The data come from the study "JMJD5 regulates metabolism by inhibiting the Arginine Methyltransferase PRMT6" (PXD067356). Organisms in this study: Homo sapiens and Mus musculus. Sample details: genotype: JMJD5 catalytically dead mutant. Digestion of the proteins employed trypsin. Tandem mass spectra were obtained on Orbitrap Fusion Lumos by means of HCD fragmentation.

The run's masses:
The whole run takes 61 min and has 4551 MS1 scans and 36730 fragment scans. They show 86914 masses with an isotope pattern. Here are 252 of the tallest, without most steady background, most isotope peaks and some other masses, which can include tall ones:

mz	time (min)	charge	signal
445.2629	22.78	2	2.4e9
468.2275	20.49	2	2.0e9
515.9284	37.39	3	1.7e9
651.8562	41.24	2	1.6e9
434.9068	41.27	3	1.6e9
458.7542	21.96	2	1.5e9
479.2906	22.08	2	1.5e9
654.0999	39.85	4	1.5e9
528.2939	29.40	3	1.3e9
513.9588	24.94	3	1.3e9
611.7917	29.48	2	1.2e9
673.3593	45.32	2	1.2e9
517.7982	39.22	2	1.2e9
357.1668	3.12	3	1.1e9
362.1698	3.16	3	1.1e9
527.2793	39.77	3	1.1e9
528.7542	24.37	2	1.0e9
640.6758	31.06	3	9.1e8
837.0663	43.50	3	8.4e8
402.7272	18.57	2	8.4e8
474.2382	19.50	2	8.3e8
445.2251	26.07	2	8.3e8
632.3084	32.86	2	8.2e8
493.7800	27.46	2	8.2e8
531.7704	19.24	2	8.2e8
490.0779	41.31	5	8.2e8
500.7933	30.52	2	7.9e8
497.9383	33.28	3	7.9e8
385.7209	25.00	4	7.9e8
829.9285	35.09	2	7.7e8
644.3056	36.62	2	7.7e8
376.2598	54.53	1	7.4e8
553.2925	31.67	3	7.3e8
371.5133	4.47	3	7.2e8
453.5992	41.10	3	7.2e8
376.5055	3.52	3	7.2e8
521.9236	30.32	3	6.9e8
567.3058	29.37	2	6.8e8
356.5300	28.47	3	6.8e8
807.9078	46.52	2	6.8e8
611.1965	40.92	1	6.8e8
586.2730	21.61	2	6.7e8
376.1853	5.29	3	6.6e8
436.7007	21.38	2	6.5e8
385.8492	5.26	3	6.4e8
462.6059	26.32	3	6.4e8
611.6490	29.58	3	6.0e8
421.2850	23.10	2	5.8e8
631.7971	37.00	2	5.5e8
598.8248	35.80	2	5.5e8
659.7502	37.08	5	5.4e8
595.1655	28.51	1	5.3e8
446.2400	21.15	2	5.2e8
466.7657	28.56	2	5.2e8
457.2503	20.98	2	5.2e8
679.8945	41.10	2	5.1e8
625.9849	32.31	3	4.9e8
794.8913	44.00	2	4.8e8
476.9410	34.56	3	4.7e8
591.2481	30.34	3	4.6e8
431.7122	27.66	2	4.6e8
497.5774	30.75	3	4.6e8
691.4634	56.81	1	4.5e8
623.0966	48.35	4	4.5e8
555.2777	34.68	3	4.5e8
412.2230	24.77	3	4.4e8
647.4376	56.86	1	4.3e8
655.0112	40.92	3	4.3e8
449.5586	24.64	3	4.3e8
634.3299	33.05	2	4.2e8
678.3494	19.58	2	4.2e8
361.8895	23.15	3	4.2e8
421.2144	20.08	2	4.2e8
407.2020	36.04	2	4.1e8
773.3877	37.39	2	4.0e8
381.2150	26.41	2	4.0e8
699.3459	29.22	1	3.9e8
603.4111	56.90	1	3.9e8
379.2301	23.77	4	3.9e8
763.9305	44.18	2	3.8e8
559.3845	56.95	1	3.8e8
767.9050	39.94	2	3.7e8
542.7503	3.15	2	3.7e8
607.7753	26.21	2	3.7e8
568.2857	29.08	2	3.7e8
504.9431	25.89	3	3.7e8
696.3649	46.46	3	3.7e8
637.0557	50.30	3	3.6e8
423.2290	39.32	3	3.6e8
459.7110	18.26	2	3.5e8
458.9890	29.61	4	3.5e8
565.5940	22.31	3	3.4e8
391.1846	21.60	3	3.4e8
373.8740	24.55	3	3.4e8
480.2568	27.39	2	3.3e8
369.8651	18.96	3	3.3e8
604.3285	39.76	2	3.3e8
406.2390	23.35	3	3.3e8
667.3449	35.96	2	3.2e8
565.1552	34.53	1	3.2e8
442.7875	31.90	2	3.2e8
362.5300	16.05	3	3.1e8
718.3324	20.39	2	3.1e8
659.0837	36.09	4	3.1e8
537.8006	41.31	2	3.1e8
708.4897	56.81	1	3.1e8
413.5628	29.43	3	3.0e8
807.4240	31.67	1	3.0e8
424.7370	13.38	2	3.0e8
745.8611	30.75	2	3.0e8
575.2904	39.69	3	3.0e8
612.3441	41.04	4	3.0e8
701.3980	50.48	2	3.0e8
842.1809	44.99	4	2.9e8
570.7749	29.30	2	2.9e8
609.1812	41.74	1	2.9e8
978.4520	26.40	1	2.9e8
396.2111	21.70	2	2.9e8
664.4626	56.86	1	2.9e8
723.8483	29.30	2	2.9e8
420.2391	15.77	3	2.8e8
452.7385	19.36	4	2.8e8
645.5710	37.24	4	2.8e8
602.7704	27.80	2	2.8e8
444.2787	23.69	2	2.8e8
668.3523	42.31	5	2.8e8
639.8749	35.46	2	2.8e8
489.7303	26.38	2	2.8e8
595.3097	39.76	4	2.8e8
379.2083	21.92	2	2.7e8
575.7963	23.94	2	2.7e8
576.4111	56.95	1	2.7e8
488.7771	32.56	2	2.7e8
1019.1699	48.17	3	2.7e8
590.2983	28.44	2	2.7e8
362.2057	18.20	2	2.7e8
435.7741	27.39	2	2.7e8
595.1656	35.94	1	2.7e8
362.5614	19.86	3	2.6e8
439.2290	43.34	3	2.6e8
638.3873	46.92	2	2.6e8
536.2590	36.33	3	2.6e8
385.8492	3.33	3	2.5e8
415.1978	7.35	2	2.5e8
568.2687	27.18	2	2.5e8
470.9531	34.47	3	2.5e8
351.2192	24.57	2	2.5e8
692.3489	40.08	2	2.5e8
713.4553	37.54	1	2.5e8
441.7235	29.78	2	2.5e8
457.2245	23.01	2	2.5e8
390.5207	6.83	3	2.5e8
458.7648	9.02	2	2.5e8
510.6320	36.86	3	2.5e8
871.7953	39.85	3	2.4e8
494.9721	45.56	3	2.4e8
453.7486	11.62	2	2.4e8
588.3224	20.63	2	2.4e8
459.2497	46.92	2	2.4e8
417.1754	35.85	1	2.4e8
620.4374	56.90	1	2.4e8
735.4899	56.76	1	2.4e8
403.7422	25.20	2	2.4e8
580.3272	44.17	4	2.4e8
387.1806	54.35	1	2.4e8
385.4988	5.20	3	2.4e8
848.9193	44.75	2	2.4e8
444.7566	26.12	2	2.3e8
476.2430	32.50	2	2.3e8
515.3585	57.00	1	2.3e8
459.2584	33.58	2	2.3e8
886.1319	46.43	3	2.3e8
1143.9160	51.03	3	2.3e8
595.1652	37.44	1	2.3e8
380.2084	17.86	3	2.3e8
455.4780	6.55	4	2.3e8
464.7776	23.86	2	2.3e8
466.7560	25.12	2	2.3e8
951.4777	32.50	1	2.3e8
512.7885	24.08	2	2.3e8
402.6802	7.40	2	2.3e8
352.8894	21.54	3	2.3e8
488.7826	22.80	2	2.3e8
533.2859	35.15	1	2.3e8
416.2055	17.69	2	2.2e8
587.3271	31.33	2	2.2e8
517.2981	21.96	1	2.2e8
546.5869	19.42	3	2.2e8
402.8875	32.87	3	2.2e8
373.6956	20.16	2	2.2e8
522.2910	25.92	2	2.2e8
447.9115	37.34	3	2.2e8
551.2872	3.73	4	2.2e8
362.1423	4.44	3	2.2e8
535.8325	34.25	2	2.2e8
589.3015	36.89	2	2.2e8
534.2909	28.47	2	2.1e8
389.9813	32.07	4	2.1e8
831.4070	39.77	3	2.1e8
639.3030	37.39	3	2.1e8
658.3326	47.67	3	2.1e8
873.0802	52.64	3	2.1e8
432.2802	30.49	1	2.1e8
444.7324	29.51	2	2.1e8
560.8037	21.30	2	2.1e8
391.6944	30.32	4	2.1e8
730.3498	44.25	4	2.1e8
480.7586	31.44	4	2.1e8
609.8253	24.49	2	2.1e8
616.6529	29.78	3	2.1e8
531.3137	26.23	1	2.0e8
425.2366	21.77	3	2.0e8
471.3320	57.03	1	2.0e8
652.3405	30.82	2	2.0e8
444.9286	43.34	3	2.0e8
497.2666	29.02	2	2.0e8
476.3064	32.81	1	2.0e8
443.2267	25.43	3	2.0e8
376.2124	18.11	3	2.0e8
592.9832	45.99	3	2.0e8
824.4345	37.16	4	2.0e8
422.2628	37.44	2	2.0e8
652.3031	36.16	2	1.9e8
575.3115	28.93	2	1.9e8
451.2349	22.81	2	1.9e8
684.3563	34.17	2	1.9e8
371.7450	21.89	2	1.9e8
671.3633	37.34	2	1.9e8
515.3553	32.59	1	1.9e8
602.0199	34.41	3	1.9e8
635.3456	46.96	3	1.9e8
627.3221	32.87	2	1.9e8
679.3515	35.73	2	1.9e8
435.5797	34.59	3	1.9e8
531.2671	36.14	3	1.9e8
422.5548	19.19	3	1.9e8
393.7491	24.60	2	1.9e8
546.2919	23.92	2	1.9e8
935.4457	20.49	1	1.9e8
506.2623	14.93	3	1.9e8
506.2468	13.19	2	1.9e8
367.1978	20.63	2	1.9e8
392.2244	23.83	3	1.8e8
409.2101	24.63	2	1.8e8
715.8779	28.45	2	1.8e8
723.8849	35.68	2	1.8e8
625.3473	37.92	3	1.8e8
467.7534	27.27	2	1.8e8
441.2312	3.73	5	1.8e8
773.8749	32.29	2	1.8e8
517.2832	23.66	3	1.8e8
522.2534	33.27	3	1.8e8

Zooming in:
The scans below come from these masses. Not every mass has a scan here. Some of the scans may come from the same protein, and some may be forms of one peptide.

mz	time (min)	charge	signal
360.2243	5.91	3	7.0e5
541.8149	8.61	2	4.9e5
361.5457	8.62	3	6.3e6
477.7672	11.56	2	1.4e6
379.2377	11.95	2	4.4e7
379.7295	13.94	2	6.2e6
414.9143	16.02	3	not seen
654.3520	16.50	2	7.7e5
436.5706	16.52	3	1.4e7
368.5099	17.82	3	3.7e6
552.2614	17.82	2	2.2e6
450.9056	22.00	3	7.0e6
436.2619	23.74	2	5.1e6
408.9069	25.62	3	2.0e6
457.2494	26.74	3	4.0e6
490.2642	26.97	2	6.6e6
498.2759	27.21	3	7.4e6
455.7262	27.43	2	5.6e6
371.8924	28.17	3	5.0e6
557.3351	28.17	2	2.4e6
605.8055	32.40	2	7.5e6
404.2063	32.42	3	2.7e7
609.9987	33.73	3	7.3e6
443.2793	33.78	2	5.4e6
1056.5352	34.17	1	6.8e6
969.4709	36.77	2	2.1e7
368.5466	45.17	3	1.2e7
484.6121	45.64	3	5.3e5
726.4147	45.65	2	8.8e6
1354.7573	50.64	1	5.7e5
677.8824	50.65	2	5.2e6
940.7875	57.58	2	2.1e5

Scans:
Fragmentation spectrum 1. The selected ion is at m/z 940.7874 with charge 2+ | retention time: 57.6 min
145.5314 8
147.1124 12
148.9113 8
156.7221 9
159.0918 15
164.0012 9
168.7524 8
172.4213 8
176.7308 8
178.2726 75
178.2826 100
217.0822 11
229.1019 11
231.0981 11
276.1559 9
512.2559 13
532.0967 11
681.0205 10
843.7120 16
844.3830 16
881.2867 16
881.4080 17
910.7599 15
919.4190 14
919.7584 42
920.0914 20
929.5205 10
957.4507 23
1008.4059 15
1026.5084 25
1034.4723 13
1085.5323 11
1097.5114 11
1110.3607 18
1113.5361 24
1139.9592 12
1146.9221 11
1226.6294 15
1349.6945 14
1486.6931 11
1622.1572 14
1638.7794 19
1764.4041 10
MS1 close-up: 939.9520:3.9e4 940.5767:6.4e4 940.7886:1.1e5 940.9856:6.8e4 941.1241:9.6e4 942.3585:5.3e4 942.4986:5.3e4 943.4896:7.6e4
First choice: no confident match

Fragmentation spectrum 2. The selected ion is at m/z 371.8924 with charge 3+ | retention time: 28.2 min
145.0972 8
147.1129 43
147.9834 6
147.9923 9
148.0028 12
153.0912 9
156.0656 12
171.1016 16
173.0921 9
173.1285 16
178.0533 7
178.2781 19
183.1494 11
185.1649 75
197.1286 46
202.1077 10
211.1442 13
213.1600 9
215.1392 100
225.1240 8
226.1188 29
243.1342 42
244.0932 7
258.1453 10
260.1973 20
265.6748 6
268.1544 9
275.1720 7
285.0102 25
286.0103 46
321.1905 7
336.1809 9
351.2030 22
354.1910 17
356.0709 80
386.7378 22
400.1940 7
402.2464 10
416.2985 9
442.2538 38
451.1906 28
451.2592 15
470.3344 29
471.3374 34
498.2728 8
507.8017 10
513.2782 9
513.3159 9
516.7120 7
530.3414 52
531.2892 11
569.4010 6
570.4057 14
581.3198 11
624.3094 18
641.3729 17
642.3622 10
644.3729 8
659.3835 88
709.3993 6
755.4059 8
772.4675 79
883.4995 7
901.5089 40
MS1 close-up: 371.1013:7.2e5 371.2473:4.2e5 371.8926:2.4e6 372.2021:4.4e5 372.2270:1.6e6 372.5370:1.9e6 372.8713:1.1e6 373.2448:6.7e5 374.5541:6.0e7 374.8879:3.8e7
First choice: VIELENRLK
Match confidence: 99%
Source protein: Centlein (Cntln, A2AM05, Mus musculus)
What each peak is:
ion	m/z
int IE-CO	215.1392
y5	659.3835
y6	772.4675
a2	185.1649
y4	530.3414
y1	147.1129
int IE	243.1342
y7	901.5089
y7-H2O 2+	442.2538
y6 2+	386.7378
y2	260.1973
y5-H2O	641.3729
y7 2+	451.2592
y8 2+	507.8017
y5-NH3	642.3622
b2	213.1600
y4-NH3	513.3159
int LENR	513.2782
y3	416.2985
int IE-H2O	225.1240
int ENR	400.1940
y5-H2O 2+	321.1905
y7-H2O	883.4995
int EN	244.0932
y4 2+	265.6748

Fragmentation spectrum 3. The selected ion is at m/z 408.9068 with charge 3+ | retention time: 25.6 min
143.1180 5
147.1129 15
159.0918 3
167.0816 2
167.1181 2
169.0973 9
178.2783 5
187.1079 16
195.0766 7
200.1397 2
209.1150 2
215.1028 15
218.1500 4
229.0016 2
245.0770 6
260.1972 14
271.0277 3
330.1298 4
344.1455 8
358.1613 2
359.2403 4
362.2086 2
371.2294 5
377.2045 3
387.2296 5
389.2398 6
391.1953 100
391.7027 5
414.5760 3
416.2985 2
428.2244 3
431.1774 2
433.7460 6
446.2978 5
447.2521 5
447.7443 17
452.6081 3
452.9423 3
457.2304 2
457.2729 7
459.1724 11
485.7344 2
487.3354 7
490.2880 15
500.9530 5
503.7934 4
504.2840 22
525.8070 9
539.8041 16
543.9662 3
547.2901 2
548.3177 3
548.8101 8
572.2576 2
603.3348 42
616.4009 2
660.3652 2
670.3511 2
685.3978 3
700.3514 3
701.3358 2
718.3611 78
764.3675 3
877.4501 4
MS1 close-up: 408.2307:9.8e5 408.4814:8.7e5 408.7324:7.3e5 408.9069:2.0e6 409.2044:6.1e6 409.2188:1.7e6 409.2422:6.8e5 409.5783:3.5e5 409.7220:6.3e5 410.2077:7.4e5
First choice: [Gln->pyro-Glu]-QRVREEILAK
Match confidence: 90%
Source protein: 5'-3' exoribonuclease 2 (XRN2, Q9H0D6)
What each peak is:
ion	m/z
b8 2+	504.2840
b7 2+	447.7443
b9 2+	539.8041
y1	147.1129
b7-NH3	877.4501
y2	218.1500
b6-NH3	764.3675
y2-H2O	200.1397

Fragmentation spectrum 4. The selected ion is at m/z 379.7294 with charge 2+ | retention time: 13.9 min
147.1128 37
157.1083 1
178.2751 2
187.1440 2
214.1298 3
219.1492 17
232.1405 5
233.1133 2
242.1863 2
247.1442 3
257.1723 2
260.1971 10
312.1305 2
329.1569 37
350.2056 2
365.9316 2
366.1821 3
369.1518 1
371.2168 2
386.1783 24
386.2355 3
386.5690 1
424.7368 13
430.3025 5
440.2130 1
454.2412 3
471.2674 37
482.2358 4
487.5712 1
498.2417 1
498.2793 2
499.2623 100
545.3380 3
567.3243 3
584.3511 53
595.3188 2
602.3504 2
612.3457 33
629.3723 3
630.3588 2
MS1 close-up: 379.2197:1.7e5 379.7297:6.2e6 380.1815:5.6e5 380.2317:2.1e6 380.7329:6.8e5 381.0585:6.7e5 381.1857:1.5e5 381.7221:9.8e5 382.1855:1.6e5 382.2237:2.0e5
First choice: RGN[Deamidated]GLIK
Match confidence: 99%
Source protein: Small ribosomal subunit protein uS9 (RPS16, P62249)
What each peak is:
ion	m/z
b5	499.2623
a6	584.3511
y1	147.1128
a5	471.2674
b3	329.1569
b6	612.3457
b4	386.1783
y2	260.1971
y4	430.3025
b5-NH3	482.2358
b2	214.1298
p-NH3 2+	371.2168
b3-NH3	312.1305
y2-H2O	242.1863
y6	602.3504
b6-NH3	595.3188
b4-NH3	369.1518

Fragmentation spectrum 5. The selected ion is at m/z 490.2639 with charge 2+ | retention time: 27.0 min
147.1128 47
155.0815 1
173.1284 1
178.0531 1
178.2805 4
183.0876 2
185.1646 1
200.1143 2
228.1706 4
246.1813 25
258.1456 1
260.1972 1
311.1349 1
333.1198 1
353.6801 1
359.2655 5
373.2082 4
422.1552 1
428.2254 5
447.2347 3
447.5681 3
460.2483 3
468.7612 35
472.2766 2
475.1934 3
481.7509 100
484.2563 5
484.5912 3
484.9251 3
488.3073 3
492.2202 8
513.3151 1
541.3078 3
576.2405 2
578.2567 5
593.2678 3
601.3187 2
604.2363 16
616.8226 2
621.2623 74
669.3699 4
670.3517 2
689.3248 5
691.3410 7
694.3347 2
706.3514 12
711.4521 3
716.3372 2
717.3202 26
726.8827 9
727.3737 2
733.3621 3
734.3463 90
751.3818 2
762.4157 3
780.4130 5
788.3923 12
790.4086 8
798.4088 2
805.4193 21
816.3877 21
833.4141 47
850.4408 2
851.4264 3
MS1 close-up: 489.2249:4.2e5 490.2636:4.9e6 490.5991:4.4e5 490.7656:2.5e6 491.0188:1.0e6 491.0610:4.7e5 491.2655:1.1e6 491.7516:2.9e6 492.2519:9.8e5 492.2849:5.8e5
First choice: [Carbamyl]-RYEEIVK
Match confidence: 90%
Source protein: Elongation factor 1-alpha 1 (EEF1A1, P68104) (or a close relative)
What each peak is:
ion	m/z
p-NH3 2+	481.7509
b5	734.3463
b4	621.2623
y1	147.1128
b6	833.4141
b5-NH3	717.3202
y2	246.1813
a6	805.4193
b6-NH3	816.3877
b4-NH3	604.2363
a5	706.3514
b3	492.2202
y6	780.4130
y3	359.2655
y2-H2O	228.1706
a4	593.2678
y4	488.3073
b3-NH3	475.1934
b1	200.1143
b5-H2O	716.3372
b4 2+	311.1349
int YEE	422.1552

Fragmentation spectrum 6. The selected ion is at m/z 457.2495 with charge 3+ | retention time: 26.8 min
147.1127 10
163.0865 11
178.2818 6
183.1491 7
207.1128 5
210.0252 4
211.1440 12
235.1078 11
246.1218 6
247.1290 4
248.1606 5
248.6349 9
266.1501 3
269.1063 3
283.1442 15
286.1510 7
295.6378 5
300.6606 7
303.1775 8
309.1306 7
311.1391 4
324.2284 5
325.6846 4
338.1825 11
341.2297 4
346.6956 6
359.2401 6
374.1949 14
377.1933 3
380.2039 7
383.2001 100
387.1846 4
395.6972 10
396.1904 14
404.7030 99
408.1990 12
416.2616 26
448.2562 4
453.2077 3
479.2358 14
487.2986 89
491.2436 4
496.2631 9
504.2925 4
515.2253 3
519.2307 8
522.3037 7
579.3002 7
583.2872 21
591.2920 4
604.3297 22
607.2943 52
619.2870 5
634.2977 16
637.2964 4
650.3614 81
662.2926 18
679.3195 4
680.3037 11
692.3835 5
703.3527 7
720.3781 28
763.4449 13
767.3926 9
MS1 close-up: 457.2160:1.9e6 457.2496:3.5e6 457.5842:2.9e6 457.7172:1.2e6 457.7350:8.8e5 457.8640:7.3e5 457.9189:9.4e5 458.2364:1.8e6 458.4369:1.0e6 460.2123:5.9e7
First choice: GGGHVAQIYAIRQ
Match confidence: 99%
Source protein: Small ribosomal subunit protein uS9 (RPS16, P62249)
What each peak is:
ion	m/z
y4	487.2986
y5	650.3614
b7	607.2943
b8	720.3781
y3	416.2616
b6	479.2358
y6	763.4449
b5	408.1990
y2	303.1775
y2-NH3	286.1510
b8-NH3	703.3527
a5	380.2039
b4	309.1306
a7	579.3002
b7-NH3 2+	295.6378
a8	692.3835
int YAIR	504.2925
int AIR	341.2297
y5 2+	325.6846

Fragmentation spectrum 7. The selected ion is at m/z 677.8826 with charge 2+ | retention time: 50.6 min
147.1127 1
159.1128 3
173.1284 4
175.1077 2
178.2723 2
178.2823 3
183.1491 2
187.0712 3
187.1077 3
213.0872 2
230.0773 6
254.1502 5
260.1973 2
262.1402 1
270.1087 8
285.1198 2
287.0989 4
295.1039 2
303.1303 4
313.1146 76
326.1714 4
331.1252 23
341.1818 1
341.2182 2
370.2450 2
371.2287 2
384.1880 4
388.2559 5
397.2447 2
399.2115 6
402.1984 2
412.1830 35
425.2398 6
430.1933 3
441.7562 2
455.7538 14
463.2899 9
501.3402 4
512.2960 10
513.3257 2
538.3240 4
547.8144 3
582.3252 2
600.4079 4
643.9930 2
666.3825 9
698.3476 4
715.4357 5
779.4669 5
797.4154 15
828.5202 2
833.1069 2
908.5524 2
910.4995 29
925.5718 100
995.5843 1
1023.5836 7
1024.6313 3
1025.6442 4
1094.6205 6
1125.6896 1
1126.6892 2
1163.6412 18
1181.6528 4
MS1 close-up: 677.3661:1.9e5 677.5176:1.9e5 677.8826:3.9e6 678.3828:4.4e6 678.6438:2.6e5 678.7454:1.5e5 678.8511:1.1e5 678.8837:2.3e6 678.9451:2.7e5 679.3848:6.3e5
First choice: [Carbamyl]-GETVPLDVLQIK
Match confidence: 85%
Source protein: Acylglycerol kinase, mitochondrial (AGK, Q53H12)
What each peak is:
ion	m/z
y8	925.5718
b3-H2O	313.1146
b4-H2O	412.1830
b3	331.1252
y8 2+	463.2899
int PLDVLQ	666.3825
b2	230.0773
int VPLD	425.2398
y6	715.4357
y3	388.2559
y4	501.3402
a3	303.1303
y5	600.4079
int PLDVL	538.3240
int PLD	326.1714
b4	430.1933
y2	260.1973
y7	828.5202
y8-NH3	908.5524
y3-NH3	371.2287
int VLQ	341.2182
a4	402.1984
y3-H2O	370.2450
y10	1125.6896
y1	147.1127

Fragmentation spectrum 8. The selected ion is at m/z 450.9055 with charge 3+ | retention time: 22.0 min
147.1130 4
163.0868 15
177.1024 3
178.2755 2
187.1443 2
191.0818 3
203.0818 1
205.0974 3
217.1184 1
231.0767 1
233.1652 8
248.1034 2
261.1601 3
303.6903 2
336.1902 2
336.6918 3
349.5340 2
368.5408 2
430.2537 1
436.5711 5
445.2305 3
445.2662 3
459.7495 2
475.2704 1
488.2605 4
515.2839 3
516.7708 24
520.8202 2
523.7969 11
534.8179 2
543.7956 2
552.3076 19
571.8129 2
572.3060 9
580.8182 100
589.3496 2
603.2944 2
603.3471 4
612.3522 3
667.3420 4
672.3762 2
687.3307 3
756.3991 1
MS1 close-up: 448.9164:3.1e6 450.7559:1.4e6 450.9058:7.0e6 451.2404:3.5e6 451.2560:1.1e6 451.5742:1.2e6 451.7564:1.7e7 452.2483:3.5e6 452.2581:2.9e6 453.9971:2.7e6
First choice: [Carbamyl]-FGGPGARARYQK
Match confidence: 40%
Source protein: Small ribosomal subunit protein uS9 (RPS16, P62249), if the peptide is right
What each peak is:
ion	m/z
y11 2+	580.8182
y10 2+	552.3076
a1	163.0868
y9 2+	523.7969
y11-NH3 2+	572.3060
y1	147.1130
y9-NH3 2+	515.2839
p-NH3 3+	445.2305
b1	191.0818
y10-NH3 2+	543.7956
y9 3+	349.5340
y10 3+	368.5408
b2	248.1034
y8 2+	475.2704

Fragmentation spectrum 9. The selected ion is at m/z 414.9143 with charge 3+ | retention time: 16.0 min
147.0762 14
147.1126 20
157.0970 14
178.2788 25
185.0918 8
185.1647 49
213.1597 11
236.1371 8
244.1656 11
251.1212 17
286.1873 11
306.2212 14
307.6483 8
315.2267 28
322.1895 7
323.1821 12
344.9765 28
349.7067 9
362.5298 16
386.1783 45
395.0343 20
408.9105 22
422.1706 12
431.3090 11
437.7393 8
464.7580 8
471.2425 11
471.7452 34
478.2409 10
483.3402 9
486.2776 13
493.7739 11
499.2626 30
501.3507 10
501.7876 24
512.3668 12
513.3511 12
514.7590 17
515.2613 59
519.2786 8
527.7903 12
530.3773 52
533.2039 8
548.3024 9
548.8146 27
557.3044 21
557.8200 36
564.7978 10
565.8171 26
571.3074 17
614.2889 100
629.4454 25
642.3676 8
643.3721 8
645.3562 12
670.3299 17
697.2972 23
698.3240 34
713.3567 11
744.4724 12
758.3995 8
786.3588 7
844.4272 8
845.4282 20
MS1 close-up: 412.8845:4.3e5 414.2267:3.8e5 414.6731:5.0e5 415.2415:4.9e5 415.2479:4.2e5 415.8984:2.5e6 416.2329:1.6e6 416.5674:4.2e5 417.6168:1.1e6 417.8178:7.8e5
First choice: DRNLDVVRKK
Match confidence: 99%
Source protein: RNA-binding protein 42 (RBM42, Q9BTD8)
What each peak is:
ion	m/z
b5	614.2889
y4	530.3773
b3	386.1783
b4	499.2626
y5 2+	315.2267
b9 2+	548.8146
y5	629.4454
p-H2O 3+	408.9105
y1	147.1126
y4-H2O	512.3668
y6	744.4724
y4-NH3	513.3511
b6	713.3567
y3	431.3090
int VVRK	483.3402
b5 2+	307.6483

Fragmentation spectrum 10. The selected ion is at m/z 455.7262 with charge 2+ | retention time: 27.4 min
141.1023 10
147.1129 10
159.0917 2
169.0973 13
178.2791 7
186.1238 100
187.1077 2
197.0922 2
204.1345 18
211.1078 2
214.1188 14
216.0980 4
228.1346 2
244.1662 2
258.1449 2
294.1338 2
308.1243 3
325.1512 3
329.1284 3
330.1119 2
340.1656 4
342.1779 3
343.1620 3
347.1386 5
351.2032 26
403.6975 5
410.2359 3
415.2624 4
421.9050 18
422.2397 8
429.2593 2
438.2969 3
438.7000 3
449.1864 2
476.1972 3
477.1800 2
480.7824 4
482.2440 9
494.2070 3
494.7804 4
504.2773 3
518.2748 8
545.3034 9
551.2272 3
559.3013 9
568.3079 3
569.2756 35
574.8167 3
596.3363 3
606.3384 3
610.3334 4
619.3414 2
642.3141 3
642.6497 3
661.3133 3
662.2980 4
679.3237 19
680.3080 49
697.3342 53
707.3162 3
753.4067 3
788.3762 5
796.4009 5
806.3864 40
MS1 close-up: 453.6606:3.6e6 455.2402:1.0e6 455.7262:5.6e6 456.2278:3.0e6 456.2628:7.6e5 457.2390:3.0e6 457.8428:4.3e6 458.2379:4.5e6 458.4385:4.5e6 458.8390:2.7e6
First choice: NVQSMFGK
Match confidence: 99%
Source protein: Integrator complex subunit 14 (INTS14, Q96SY0)
What each peak is:
ion	m/z
a2	186.1238
y6	697.3342
y6-NH3	680.3080
y5	569.2756
y3	351.2032
y6-H2O	679.3237
y2	204.1345
b2	214.1188
y1	147.1129
y4	482.2440
y7	796.4009
int QSM	347.1386
y6-H2O 2+	340.1656
int QS	216.0980
int QSM-H2O	329.1284
b3	342.1779
b3-NH3	325.1512
int QSMF	494.2070
b6	707.3162
int VQ	228.1346
b2-NH3	197.0922
y2-NH3	187.1077

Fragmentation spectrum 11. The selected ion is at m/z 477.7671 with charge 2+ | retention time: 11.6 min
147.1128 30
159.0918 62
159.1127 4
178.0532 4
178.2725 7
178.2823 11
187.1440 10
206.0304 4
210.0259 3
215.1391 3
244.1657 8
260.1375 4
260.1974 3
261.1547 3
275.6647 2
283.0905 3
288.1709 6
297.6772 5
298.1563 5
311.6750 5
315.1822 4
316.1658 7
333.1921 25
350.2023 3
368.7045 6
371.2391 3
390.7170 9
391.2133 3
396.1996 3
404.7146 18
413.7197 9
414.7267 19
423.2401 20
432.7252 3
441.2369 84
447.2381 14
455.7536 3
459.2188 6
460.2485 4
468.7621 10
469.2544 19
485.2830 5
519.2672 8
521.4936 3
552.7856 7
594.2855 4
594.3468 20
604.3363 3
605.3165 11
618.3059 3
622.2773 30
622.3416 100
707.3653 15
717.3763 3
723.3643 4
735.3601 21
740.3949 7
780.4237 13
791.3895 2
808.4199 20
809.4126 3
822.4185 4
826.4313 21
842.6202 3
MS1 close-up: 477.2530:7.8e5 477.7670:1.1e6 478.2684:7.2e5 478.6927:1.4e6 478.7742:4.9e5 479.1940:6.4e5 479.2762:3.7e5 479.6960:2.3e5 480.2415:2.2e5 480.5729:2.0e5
First choice: TLRNHWK
Match confidence: 95%
Source protein: Acylglycerol kinase, mitochondrial (AGK, Q53H12)
What each peak is:
ion	m/z
b5	622.3416
immonium W	159.0918
y1	147.1128
y2	333.1921
b6	808.4199
a5	594.3468
p-NH3 2+	469.2544
b6 2+	404.7146
a6	780.4237
b5-NH3	605.3165
p-H2O 2+	468.7621
a2	187.1440
y2-NH3	316.1658
y5	740.3949
b5 2+	311.6750
b4	485.2830
int RNHW	594.2855
y5-NH3	723.3643
y2-H2O	315.1822
b2	215.1391
b6-NH3 2+	396.1996
b5-H2O	604.3363
b3	371.2391
b6-NH3	791.3895

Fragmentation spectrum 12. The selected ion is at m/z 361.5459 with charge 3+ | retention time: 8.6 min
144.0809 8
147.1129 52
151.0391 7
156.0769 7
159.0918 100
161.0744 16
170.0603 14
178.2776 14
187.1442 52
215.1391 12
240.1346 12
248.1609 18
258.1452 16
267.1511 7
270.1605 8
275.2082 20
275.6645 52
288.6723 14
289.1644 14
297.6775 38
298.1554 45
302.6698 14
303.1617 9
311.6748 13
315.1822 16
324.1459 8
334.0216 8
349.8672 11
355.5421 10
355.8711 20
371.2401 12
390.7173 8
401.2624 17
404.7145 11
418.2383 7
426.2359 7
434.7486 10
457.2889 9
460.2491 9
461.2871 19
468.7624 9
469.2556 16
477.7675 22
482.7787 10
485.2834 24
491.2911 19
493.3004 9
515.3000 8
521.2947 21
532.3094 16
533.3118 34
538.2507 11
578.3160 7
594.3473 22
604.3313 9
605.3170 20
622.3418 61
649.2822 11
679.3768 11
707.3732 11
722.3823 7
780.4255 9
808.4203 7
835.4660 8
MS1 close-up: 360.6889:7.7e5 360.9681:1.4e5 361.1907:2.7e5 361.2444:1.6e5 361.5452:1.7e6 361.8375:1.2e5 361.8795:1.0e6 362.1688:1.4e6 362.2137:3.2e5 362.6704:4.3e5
Compared with scan 11, this peptide measures about 128.10 Da heavier. Recurring here: scan 11's b2, b3, b4, b5, b5 2+, b6, b6 2+ and y1. Moved by the same mass: that scan's y2 to 461.2871 (y3 here).
First choice: TLRNHWKK
Match confidence: 99%
Source protein: Acylglycerol kinase, mitochondrial (AGK, Q53H12)
What each peak is:
ion	m/z
immonium W	159.0918
b5	622.3418
a2	187.1442
y1	147.1129
b4	485.2834
a5	594.3473
int LRNH	521.2947
p-NH3 3+	355.8711
y2	275.2082
b5-NH3	605.3170
y3	461.2871
y7 2+	491.2911
int WK	315.1822
b5-H2O 2+	302.6698
b5 2+	311.6748
b3	371.2401
b2	215.1391
b6 2+	404.7145
y6 2+	434.7486
p-H2O 3+	355.5421
y7-NH3 2+	482.7787
b7-NH3 2+	460.2491
b5-H2O	604.3313
b5-NH3 2+	303.1617
a4	457.2889
b7 2+	468.7624
a6	780.4255
int HW	324.1459
b6	808.4203
y6-NH3 2+	426.2359

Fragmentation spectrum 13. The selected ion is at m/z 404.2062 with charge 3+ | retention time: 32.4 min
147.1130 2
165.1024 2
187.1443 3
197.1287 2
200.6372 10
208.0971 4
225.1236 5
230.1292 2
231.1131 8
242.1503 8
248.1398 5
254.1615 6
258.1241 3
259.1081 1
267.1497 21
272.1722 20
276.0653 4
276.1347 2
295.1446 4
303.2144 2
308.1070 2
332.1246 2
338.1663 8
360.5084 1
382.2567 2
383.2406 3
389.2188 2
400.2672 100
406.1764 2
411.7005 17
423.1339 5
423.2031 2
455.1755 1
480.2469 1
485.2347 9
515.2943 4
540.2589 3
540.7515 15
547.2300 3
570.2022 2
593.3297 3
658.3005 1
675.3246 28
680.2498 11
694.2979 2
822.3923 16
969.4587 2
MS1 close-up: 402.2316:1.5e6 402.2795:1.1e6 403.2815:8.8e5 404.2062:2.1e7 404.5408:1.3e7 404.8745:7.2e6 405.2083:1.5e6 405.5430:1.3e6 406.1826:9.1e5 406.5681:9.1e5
First choice: LQFFC[Carbamidomethyl]DPRK
Match confidence: 99%
Source protein: Acylglycerol kinase, mitochondrial (AGK, Q53H12)
What each peak is:
ion	m/z
y3	400.2672
y5	675.3246
int FF-CO	267.1497
y6 2+	411.7005
y6	822.3923
y8-NH3 2+	540.7515
y3 2+	200.6372
y7 2+	485.2347
b2	242.1503
y5 2+	338.1663
int PR	254.1615
b2-NH3	225.1236
int QF-CO	248.1398
int FC[Carbamidomethyl]D	423.1339
int FF	295.1446
y4	515.2943
int C[Carbamidomethyl]D	276.0653
y3-NH3	383.2406
y8-H2O 2+	540.2589
y3-H2O	382.2567
y1	147.1130
int QF	276.1347
int QFF	423.2031
int FC[Carbamidomethyl]	308.1070
b3	389.2188
y2	303.2144
int FFC[Carbamidomethyl]D	570.2022
y7	969.4587
y5-NH3	658.3005
int FFC[Carbamidomethyl]	455.1755

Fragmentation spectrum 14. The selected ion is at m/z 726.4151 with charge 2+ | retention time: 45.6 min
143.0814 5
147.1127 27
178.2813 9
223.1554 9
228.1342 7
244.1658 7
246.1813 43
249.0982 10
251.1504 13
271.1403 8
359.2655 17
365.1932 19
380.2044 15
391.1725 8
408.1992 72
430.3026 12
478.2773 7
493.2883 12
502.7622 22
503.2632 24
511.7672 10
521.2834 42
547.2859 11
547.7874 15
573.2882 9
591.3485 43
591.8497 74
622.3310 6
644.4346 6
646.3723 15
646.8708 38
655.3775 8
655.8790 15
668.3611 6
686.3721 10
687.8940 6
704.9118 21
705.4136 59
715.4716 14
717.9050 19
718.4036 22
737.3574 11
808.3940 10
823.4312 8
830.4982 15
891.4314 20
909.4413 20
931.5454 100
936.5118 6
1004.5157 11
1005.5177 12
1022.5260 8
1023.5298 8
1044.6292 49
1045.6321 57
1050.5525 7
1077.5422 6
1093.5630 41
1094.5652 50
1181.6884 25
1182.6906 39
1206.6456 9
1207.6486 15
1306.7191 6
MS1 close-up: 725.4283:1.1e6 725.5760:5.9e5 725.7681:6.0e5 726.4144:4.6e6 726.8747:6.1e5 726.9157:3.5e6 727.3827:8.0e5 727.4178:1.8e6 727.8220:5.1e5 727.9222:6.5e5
First choice: [Carbamyl]-VQHITDATLAIVK
Match confidence: 85%
Source protein: Acylglycerol kinase, mitochondrial (AGK, Q53H12)
What each peak is:
ion	m/z
y9	931.5454
b3	408.1992
y10 isotope	1045.6321
b10 isotope	1094.5652
y10	1044.6292
y2	246.1813
y11 2+	591.3485
b4	521.2834
b10	1093.5630
y12-NH3 2+	646.8708
y1	147.1127
y11	1181.6884
b9-H2O 2+ isotope	503.2632
p-NH3 2+ isotope	718.4036
b9-H2O 2+	502.7622
b8	909.4413
b8-H2O	891.4314
p-NH3 2+	717.9050
y3	359.2655
y12-H2O 2+	646.3723
y8	830.4982
b10 2+ isotope	547.7874
a3	380.2044
y7	715.4716
int HI	251.1504
y4	430.3026
a4	493.2883
b9-H2O isotope	1005.5177
b10 2+	547.2859
b6	737.3574
b9-H2O	1004.5157
b9 2+	511.7672
b7	808.3940
b11	1206.6456
int HI-CO	223.1554
b9 isotope	1023.5298
y12 2+	655.3775
b2	271.1403
b9	1022.5260
b3-NH3	391.1725
y6	644.4346
b5	622.3310
b1	143.0814

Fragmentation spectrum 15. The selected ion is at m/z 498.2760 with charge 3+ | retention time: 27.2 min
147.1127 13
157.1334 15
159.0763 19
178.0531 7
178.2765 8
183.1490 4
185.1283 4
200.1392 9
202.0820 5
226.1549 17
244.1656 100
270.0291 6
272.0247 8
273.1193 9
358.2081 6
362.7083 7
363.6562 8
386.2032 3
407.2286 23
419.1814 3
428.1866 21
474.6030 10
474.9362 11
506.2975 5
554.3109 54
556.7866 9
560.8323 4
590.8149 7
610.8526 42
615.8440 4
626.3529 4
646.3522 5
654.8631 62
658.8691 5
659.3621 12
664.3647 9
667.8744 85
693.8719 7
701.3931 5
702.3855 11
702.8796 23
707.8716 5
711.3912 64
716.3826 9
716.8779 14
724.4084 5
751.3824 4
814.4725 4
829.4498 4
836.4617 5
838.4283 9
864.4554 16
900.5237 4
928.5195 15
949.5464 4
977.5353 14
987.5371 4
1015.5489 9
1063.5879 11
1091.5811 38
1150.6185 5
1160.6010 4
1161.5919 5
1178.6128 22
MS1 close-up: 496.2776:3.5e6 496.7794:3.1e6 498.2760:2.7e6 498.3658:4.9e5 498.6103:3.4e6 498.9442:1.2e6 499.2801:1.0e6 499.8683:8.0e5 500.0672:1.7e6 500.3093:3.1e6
First choice: ASNLLRSSGTVYPK
Match confidence: 99%
Source protein: CD2-associated protein (CD2AP, Q9Y5K6)
What each peak is:
ion	m/z
y2	244.1656
y12 2+	667.8744
y13 2+	711.3912
y10 2+	554.3109
y11 2+	610.8526
y3	407.2286
y13-NH3 2+	702.8796
b2	159.0763
y2-H2O	226.1549
y1	147.1127
y12-NH3 2+	659.3621
y13-H2O 2+	702.3855
y6	664.3647
b3	273.1193
y8	838.4283
b7-H2O 2+	362.7083
a4	358.2081
y6-H2O	646.3522
b7-H2O	724.4084
y4	506.2975
y12-H2O 2+	658.8691
int SN	202.0820
b8	829.4498
b4	386.2032

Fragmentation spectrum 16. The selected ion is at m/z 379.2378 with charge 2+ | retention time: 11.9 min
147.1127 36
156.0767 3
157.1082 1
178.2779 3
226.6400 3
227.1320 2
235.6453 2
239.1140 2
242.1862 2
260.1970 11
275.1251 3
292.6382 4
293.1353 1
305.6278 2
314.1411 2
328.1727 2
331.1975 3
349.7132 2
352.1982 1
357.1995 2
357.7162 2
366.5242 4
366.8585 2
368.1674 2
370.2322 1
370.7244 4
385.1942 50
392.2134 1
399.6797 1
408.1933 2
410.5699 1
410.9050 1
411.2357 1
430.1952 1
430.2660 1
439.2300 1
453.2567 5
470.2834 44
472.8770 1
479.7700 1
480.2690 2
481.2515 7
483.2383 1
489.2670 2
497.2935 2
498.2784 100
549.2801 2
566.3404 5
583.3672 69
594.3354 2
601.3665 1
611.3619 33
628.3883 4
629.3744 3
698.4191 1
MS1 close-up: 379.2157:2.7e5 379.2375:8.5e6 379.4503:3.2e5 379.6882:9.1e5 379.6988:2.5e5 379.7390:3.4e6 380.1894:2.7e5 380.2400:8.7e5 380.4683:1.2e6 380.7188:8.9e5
Against scan 4, the neutral mass is about 0.98 Da lighter. Recurring here: that scan's y1 and y2. Shifted by that mass: scan 4's b3 to 328.1727, b4 to 385.1942, b5 to 498.2784, b6 to 611.3619, y6 to 601.3665.
First choice: RGNGLIK
Match confidence: 95%
Source protein: Small ribosomal subunit protein uS9 (RPS16, P62249)
What each peak is:
ion	m/z
b5	498.2784
a6	583.3672
b4	385.1942
a5	470.2834
y1	147.1127
b6	611.3619
y2	260.1970
b5-NH3	481.2515
p-NH3 2+	370.7244
a4	357.1995
y2-H2O	242.1862
b4-NH3	368.1674
b3	328.1727
b6-NH3	594.3354
b5-H2O	480.2690
y6	601.3665
p-H2O 2+	370.2322

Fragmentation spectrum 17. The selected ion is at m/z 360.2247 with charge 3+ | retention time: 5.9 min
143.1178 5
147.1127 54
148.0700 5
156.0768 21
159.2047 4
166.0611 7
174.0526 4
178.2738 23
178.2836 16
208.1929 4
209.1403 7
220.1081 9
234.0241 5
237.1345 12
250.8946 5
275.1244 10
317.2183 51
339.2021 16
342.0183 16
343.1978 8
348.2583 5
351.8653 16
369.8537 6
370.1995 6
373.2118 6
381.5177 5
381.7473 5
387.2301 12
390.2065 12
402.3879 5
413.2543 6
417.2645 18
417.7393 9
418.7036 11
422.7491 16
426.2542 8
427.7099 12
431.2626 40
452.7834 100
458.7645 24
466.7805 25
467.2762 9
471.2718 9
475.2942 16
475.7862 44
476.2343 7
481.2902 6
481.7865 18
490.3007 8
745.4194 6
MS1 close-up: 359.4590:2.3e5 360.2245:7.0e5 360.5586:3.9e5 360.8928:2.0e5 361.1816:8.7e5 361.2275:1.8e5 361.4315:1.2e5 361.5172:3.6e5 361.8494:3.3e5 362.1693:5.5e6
First choice: not identified

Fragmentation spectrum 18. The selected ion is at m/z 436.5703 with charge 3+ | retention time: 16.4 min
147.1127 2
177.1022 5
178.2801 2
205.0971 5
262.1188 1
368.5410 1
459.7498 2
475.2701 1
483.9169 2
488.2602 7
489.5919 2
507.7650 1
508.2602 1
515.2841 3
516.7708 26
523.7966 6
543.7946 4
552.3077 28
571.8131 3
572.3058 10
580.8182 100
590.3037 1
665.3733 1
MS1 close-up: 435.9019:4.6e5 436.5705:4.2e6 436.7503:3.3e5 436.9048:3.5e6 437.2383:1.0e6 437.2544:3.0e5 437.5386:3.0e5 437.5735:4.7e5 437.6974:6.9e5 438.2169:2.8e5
First choice: FGGPGARARYQK
Match confidence: 95%
Source protein: Small ribosomal subunit protein uS9 (RPS16, P62249)
What each peak is:
ion	m/z
y11 2+	580.8182
y10 2+	552.3077
y11-NH3 2+	572.3058
y9 2+	523.7966
b2	205.0971
a2	177.1022
y10-NH3 2+	543.7946
y9-NH3 2+	515.2841
y1	147.1127
y8 2+	475.2701
b3	262.1188
b10-H2O 2+	508.2602
y10 3+	368.5410
y5	665.3733

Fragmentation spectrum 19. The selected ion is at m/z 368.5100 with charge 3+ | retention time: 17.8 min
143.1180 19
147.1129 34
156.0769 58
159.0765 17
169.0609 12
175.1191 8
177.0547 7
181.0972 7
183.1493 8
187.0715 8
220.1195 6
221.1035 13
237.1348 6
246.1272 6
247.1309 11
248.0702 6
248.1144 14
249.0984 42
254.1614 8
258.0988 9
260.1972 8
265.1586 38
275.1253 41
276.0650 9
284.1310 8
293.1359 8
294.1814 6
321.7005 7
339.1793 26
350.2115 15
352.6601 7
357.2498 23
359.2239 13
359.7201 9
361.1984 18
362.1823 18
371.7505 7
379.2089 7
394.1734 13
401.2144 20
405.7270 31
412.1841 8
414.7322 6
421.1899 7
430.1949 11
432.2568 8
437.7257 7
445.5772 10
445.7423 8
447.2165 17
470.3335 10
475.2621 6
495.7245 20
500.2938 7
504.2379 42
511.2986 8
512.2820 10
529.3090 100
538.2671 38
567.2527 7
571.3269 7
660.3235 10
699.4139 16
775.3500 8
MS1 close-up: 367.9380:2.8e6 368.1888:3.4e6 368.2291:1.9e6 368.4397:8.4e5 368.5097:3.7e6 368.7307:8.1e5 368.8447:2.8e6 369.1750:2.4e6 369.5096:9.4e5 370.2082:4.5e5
First choice: DC[Carbamidomethyl]EGLPREK
Match confidence: 99%
Source protein: 5'-3' exoribonuclease 2 (XRN2, Q9H0D6)
What each peak is:
ion	m/z
y4	529.3090
y4 2+	265.1586
y1	147.1129
y7-H2O 2+	405.7270
y6	699.4139
y6 2+	350.2115
y4-NH3	512.2820
b2	276.0650
y4-H2O	511.2986
y3	432.2568
y5 2+	321.7005
a2	248.0702
y7 2+	414.7322

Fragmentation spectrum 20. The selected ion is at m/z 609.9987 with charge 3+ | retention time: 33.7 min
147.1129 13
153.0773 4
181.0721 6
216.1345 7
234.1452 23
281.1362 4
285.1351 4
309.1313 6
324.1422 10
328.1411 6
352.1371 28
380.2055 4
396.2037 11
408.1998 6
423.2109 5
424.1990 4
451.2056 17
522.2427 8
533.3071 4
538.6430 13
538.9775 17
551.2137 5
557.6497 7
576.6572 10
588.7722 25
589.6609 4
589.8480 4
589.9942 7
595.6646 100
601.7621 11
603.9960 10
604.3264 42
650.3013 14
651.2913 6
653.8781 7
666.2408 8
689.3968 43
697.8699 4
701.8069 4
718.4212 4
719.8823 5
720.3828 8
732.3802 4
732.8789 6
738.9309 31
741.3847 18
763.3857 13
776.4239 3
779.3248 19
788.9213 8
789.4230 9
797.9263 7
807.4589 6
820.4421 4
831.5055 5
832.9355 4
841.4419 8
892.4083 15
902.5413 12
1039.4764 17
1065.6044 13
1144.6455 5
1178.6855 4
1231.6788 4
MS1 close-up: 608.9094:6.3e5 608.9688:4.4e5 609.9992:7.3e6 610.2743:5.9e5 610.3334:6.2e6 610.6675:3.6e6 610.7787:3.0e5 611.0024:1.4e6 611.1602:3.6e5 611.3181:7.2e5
First choice: [Carbamyl]-GGGHVAQIYAIRQSISK
Match confidence: 80%
Source protein: Small ribosomal subunit protein uS9 (RPS16, P62249), if the peptide is right
What each peak is:
ion	m/z
y12 2+	689.3968
p-NH3 3+	604.3264
y13 2+	738.9309
b4	352.1371
y2	234.1452
b14 2+	741.3847
y14 3+ isotope	538.9775
b5	451.2056
b7	650.3013
y1	147.1129
y14 3+	538.6430
b8	763.3857
y9	1065.6044
y8	902.5413
p-H2O 3+	603.9960
y16 3+	576.6572
a4	324.1422
b15-H2O 2+ isotope	789.4230
b15-H2O 2+	788.9213
b6	522.2427
b16 2+	841.4419
y2-H2O	216.1345
b15 2+	797.9263
y15 3+	557.6497
y11 2+	653.8781
y14 2+	807.4589
b14-H2O 2+ isotope	732.8789
y7	831.5055
a5	423.2109
y9 2+	533.3071
y6	718.4212
b13 2+	697.8699
y10	1178.6855
b14-H2O 2+	732.3802
y10 2+	589.8480
b16-NH3 2+	832.9355

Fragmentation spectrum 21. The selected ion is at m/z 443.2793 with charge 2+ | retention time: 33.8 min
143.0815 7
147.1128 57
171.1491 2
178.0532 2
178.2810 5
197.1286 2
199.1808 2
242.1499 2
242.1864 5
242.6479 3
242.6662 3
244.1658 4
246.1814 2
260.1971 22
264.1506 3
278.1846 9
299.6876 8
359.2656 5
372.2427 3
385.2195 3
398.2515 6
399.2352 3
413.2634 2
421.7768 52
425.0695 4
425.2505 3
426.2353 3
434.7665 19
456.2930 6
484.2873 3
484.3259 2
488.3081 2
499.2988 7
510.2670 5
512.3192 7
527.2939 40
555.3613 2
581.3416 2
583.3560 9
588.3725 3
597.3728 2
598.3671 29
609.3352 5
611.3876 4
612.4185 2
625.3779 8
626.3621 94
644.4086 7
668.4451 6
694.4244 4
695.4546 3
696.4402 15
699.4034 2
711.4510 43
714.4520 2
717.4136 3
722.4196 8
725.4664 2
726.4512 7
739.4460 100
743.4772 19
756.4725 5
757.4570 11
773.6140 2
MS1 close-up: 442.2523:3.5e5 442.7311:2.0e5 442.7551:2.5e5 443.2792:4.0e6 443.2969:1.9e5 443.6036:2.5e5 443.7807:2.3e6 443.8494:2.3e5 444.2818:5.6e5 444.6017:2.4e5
First choice: [Carbamyl]-VVREVLK
Match confidence: 90%
Source protein: 3-hydroxy-3-methylglutaryl-coenzyme A reductase (HMGCR, P04035)
What each peak is:
ion	m/z
b6	739.4460
b5	626.3621
y1	147.1128
a6	711.4510
b4	527.2939
a5	598.3671
y2	260.1971
p-NH3 2+	434.7665
y6	743.4772
b6-NH3	722.4196
y5	644.4086
y6-NH3	726.4512
b1	143.0815
a4	499.2988
b3	398.2515
b5-NH3	609.3352
b4-NH3	510.2670
y3	359.2656
y2-H2O	242.1864
b4 2+	264.1506
y6 2+	372.2427
int VRE	385.2195
int VREV	484.2873
y6-H2O	725.4664
y4	488.3081
b2	242.1499

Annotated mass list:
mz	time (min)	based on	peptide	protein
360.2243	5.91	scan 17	not assigned	-
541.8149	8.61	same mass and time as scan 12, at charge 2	TLRNHWKK	AGK
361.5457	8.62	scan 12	TLRNHWKK	AGK
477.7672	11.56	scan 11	TLRNHWK	AGK
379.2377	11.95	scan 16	RGNGLIK	RPS16
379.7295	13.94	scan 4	RGN[Deamidated]GLIK	RPS16
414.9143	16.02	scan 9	DRNLDVVRKK	RBM42
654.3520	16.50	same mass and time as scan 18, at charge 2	FGGPGARARYQK	RPS16
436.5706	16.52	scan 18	FGGPGARARYQK	RPS16
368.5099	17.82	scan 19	DC[Carbamidomethyl]EGLPREK	XRN2
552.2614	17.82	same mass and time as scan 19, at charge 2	DC[Carbamidomethyl]EGLPREK	XRN2
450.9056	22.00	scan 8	[Carbamyl]-FGGPGARARYQK (only a guess)	RPS16, if the peptide is right
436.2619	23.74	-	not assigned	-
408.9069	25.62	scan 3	[Gln->pyro-Glu]-QRVREEILAK	XRN2
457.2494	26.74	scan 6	GGGHVAQIYAIRQ	RPS16
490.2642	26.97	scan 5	[Carbamyl]-RYEEIVK	EEF1A1 (or a close relative)
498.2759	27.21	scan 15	ASNLLRSSGTVYPK	CD2AP
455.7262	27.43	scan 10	NVQSMFGK	INTS14
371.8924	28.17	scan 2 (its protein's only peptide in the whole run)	VIELENRLK	Cntln (rests on one peptide)
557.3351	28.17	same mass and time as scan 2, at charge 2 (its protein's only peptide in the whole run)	VIELENRLK	Cntln (rests on one peptide)
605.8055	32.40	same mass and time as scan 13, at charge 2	LQFFC[Carbamidomethyl]DPRK	AGK
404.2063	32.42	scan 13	LQFFC[Carbamidomethyl]DPRK	AGK
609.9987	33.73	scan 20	[Carbamyl]-GGGHVAQIYAIRQSISK (uncertain)	RPS16, if the peptide is right
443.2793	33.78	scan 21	[Carbamyl]-VVREVLK	HMGCR
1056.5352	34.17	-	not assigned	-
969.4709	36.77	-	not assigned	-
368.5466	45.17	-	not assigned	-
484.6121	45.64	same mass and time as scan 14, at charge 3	[Carbamyl]-VQHITDATLAIVK	AGK
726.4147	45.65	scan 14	[Carbamyl]-VQHITDATLAIVK	AGK
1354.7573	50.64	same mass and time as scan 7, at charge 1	[Carbamyl]-GETVPLDVLQIK	AGK
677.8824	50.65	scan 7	[Carbamyl]-GETVPLDVLQIK	AGK
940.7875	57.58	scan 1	not assigned	-

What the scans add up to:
- Scans 3 and 19: 2 peptides of 5'-3' exoribonuclease 2 (XRN2, Q9H0D6). These scans cover residues 133-142 and 275-283 of its 950 residues.
- Scans 4, 6, 16 and 18: 3 peptides of Small ribosomal subunit protein uS9 (RPS16, P62249). These scans cover residues 27-33, 74-86 and 132-143 of its 146 residues. Scans 8 and 20 may belong here too.
- Scans 7, 11, 12, 13 and 14: 5 peptides of Acylglycerol kinase, mitochondrial (AGK, Q53H12). These scans cover residues 7-14, 172-196 and 404-412 of its 422 residues.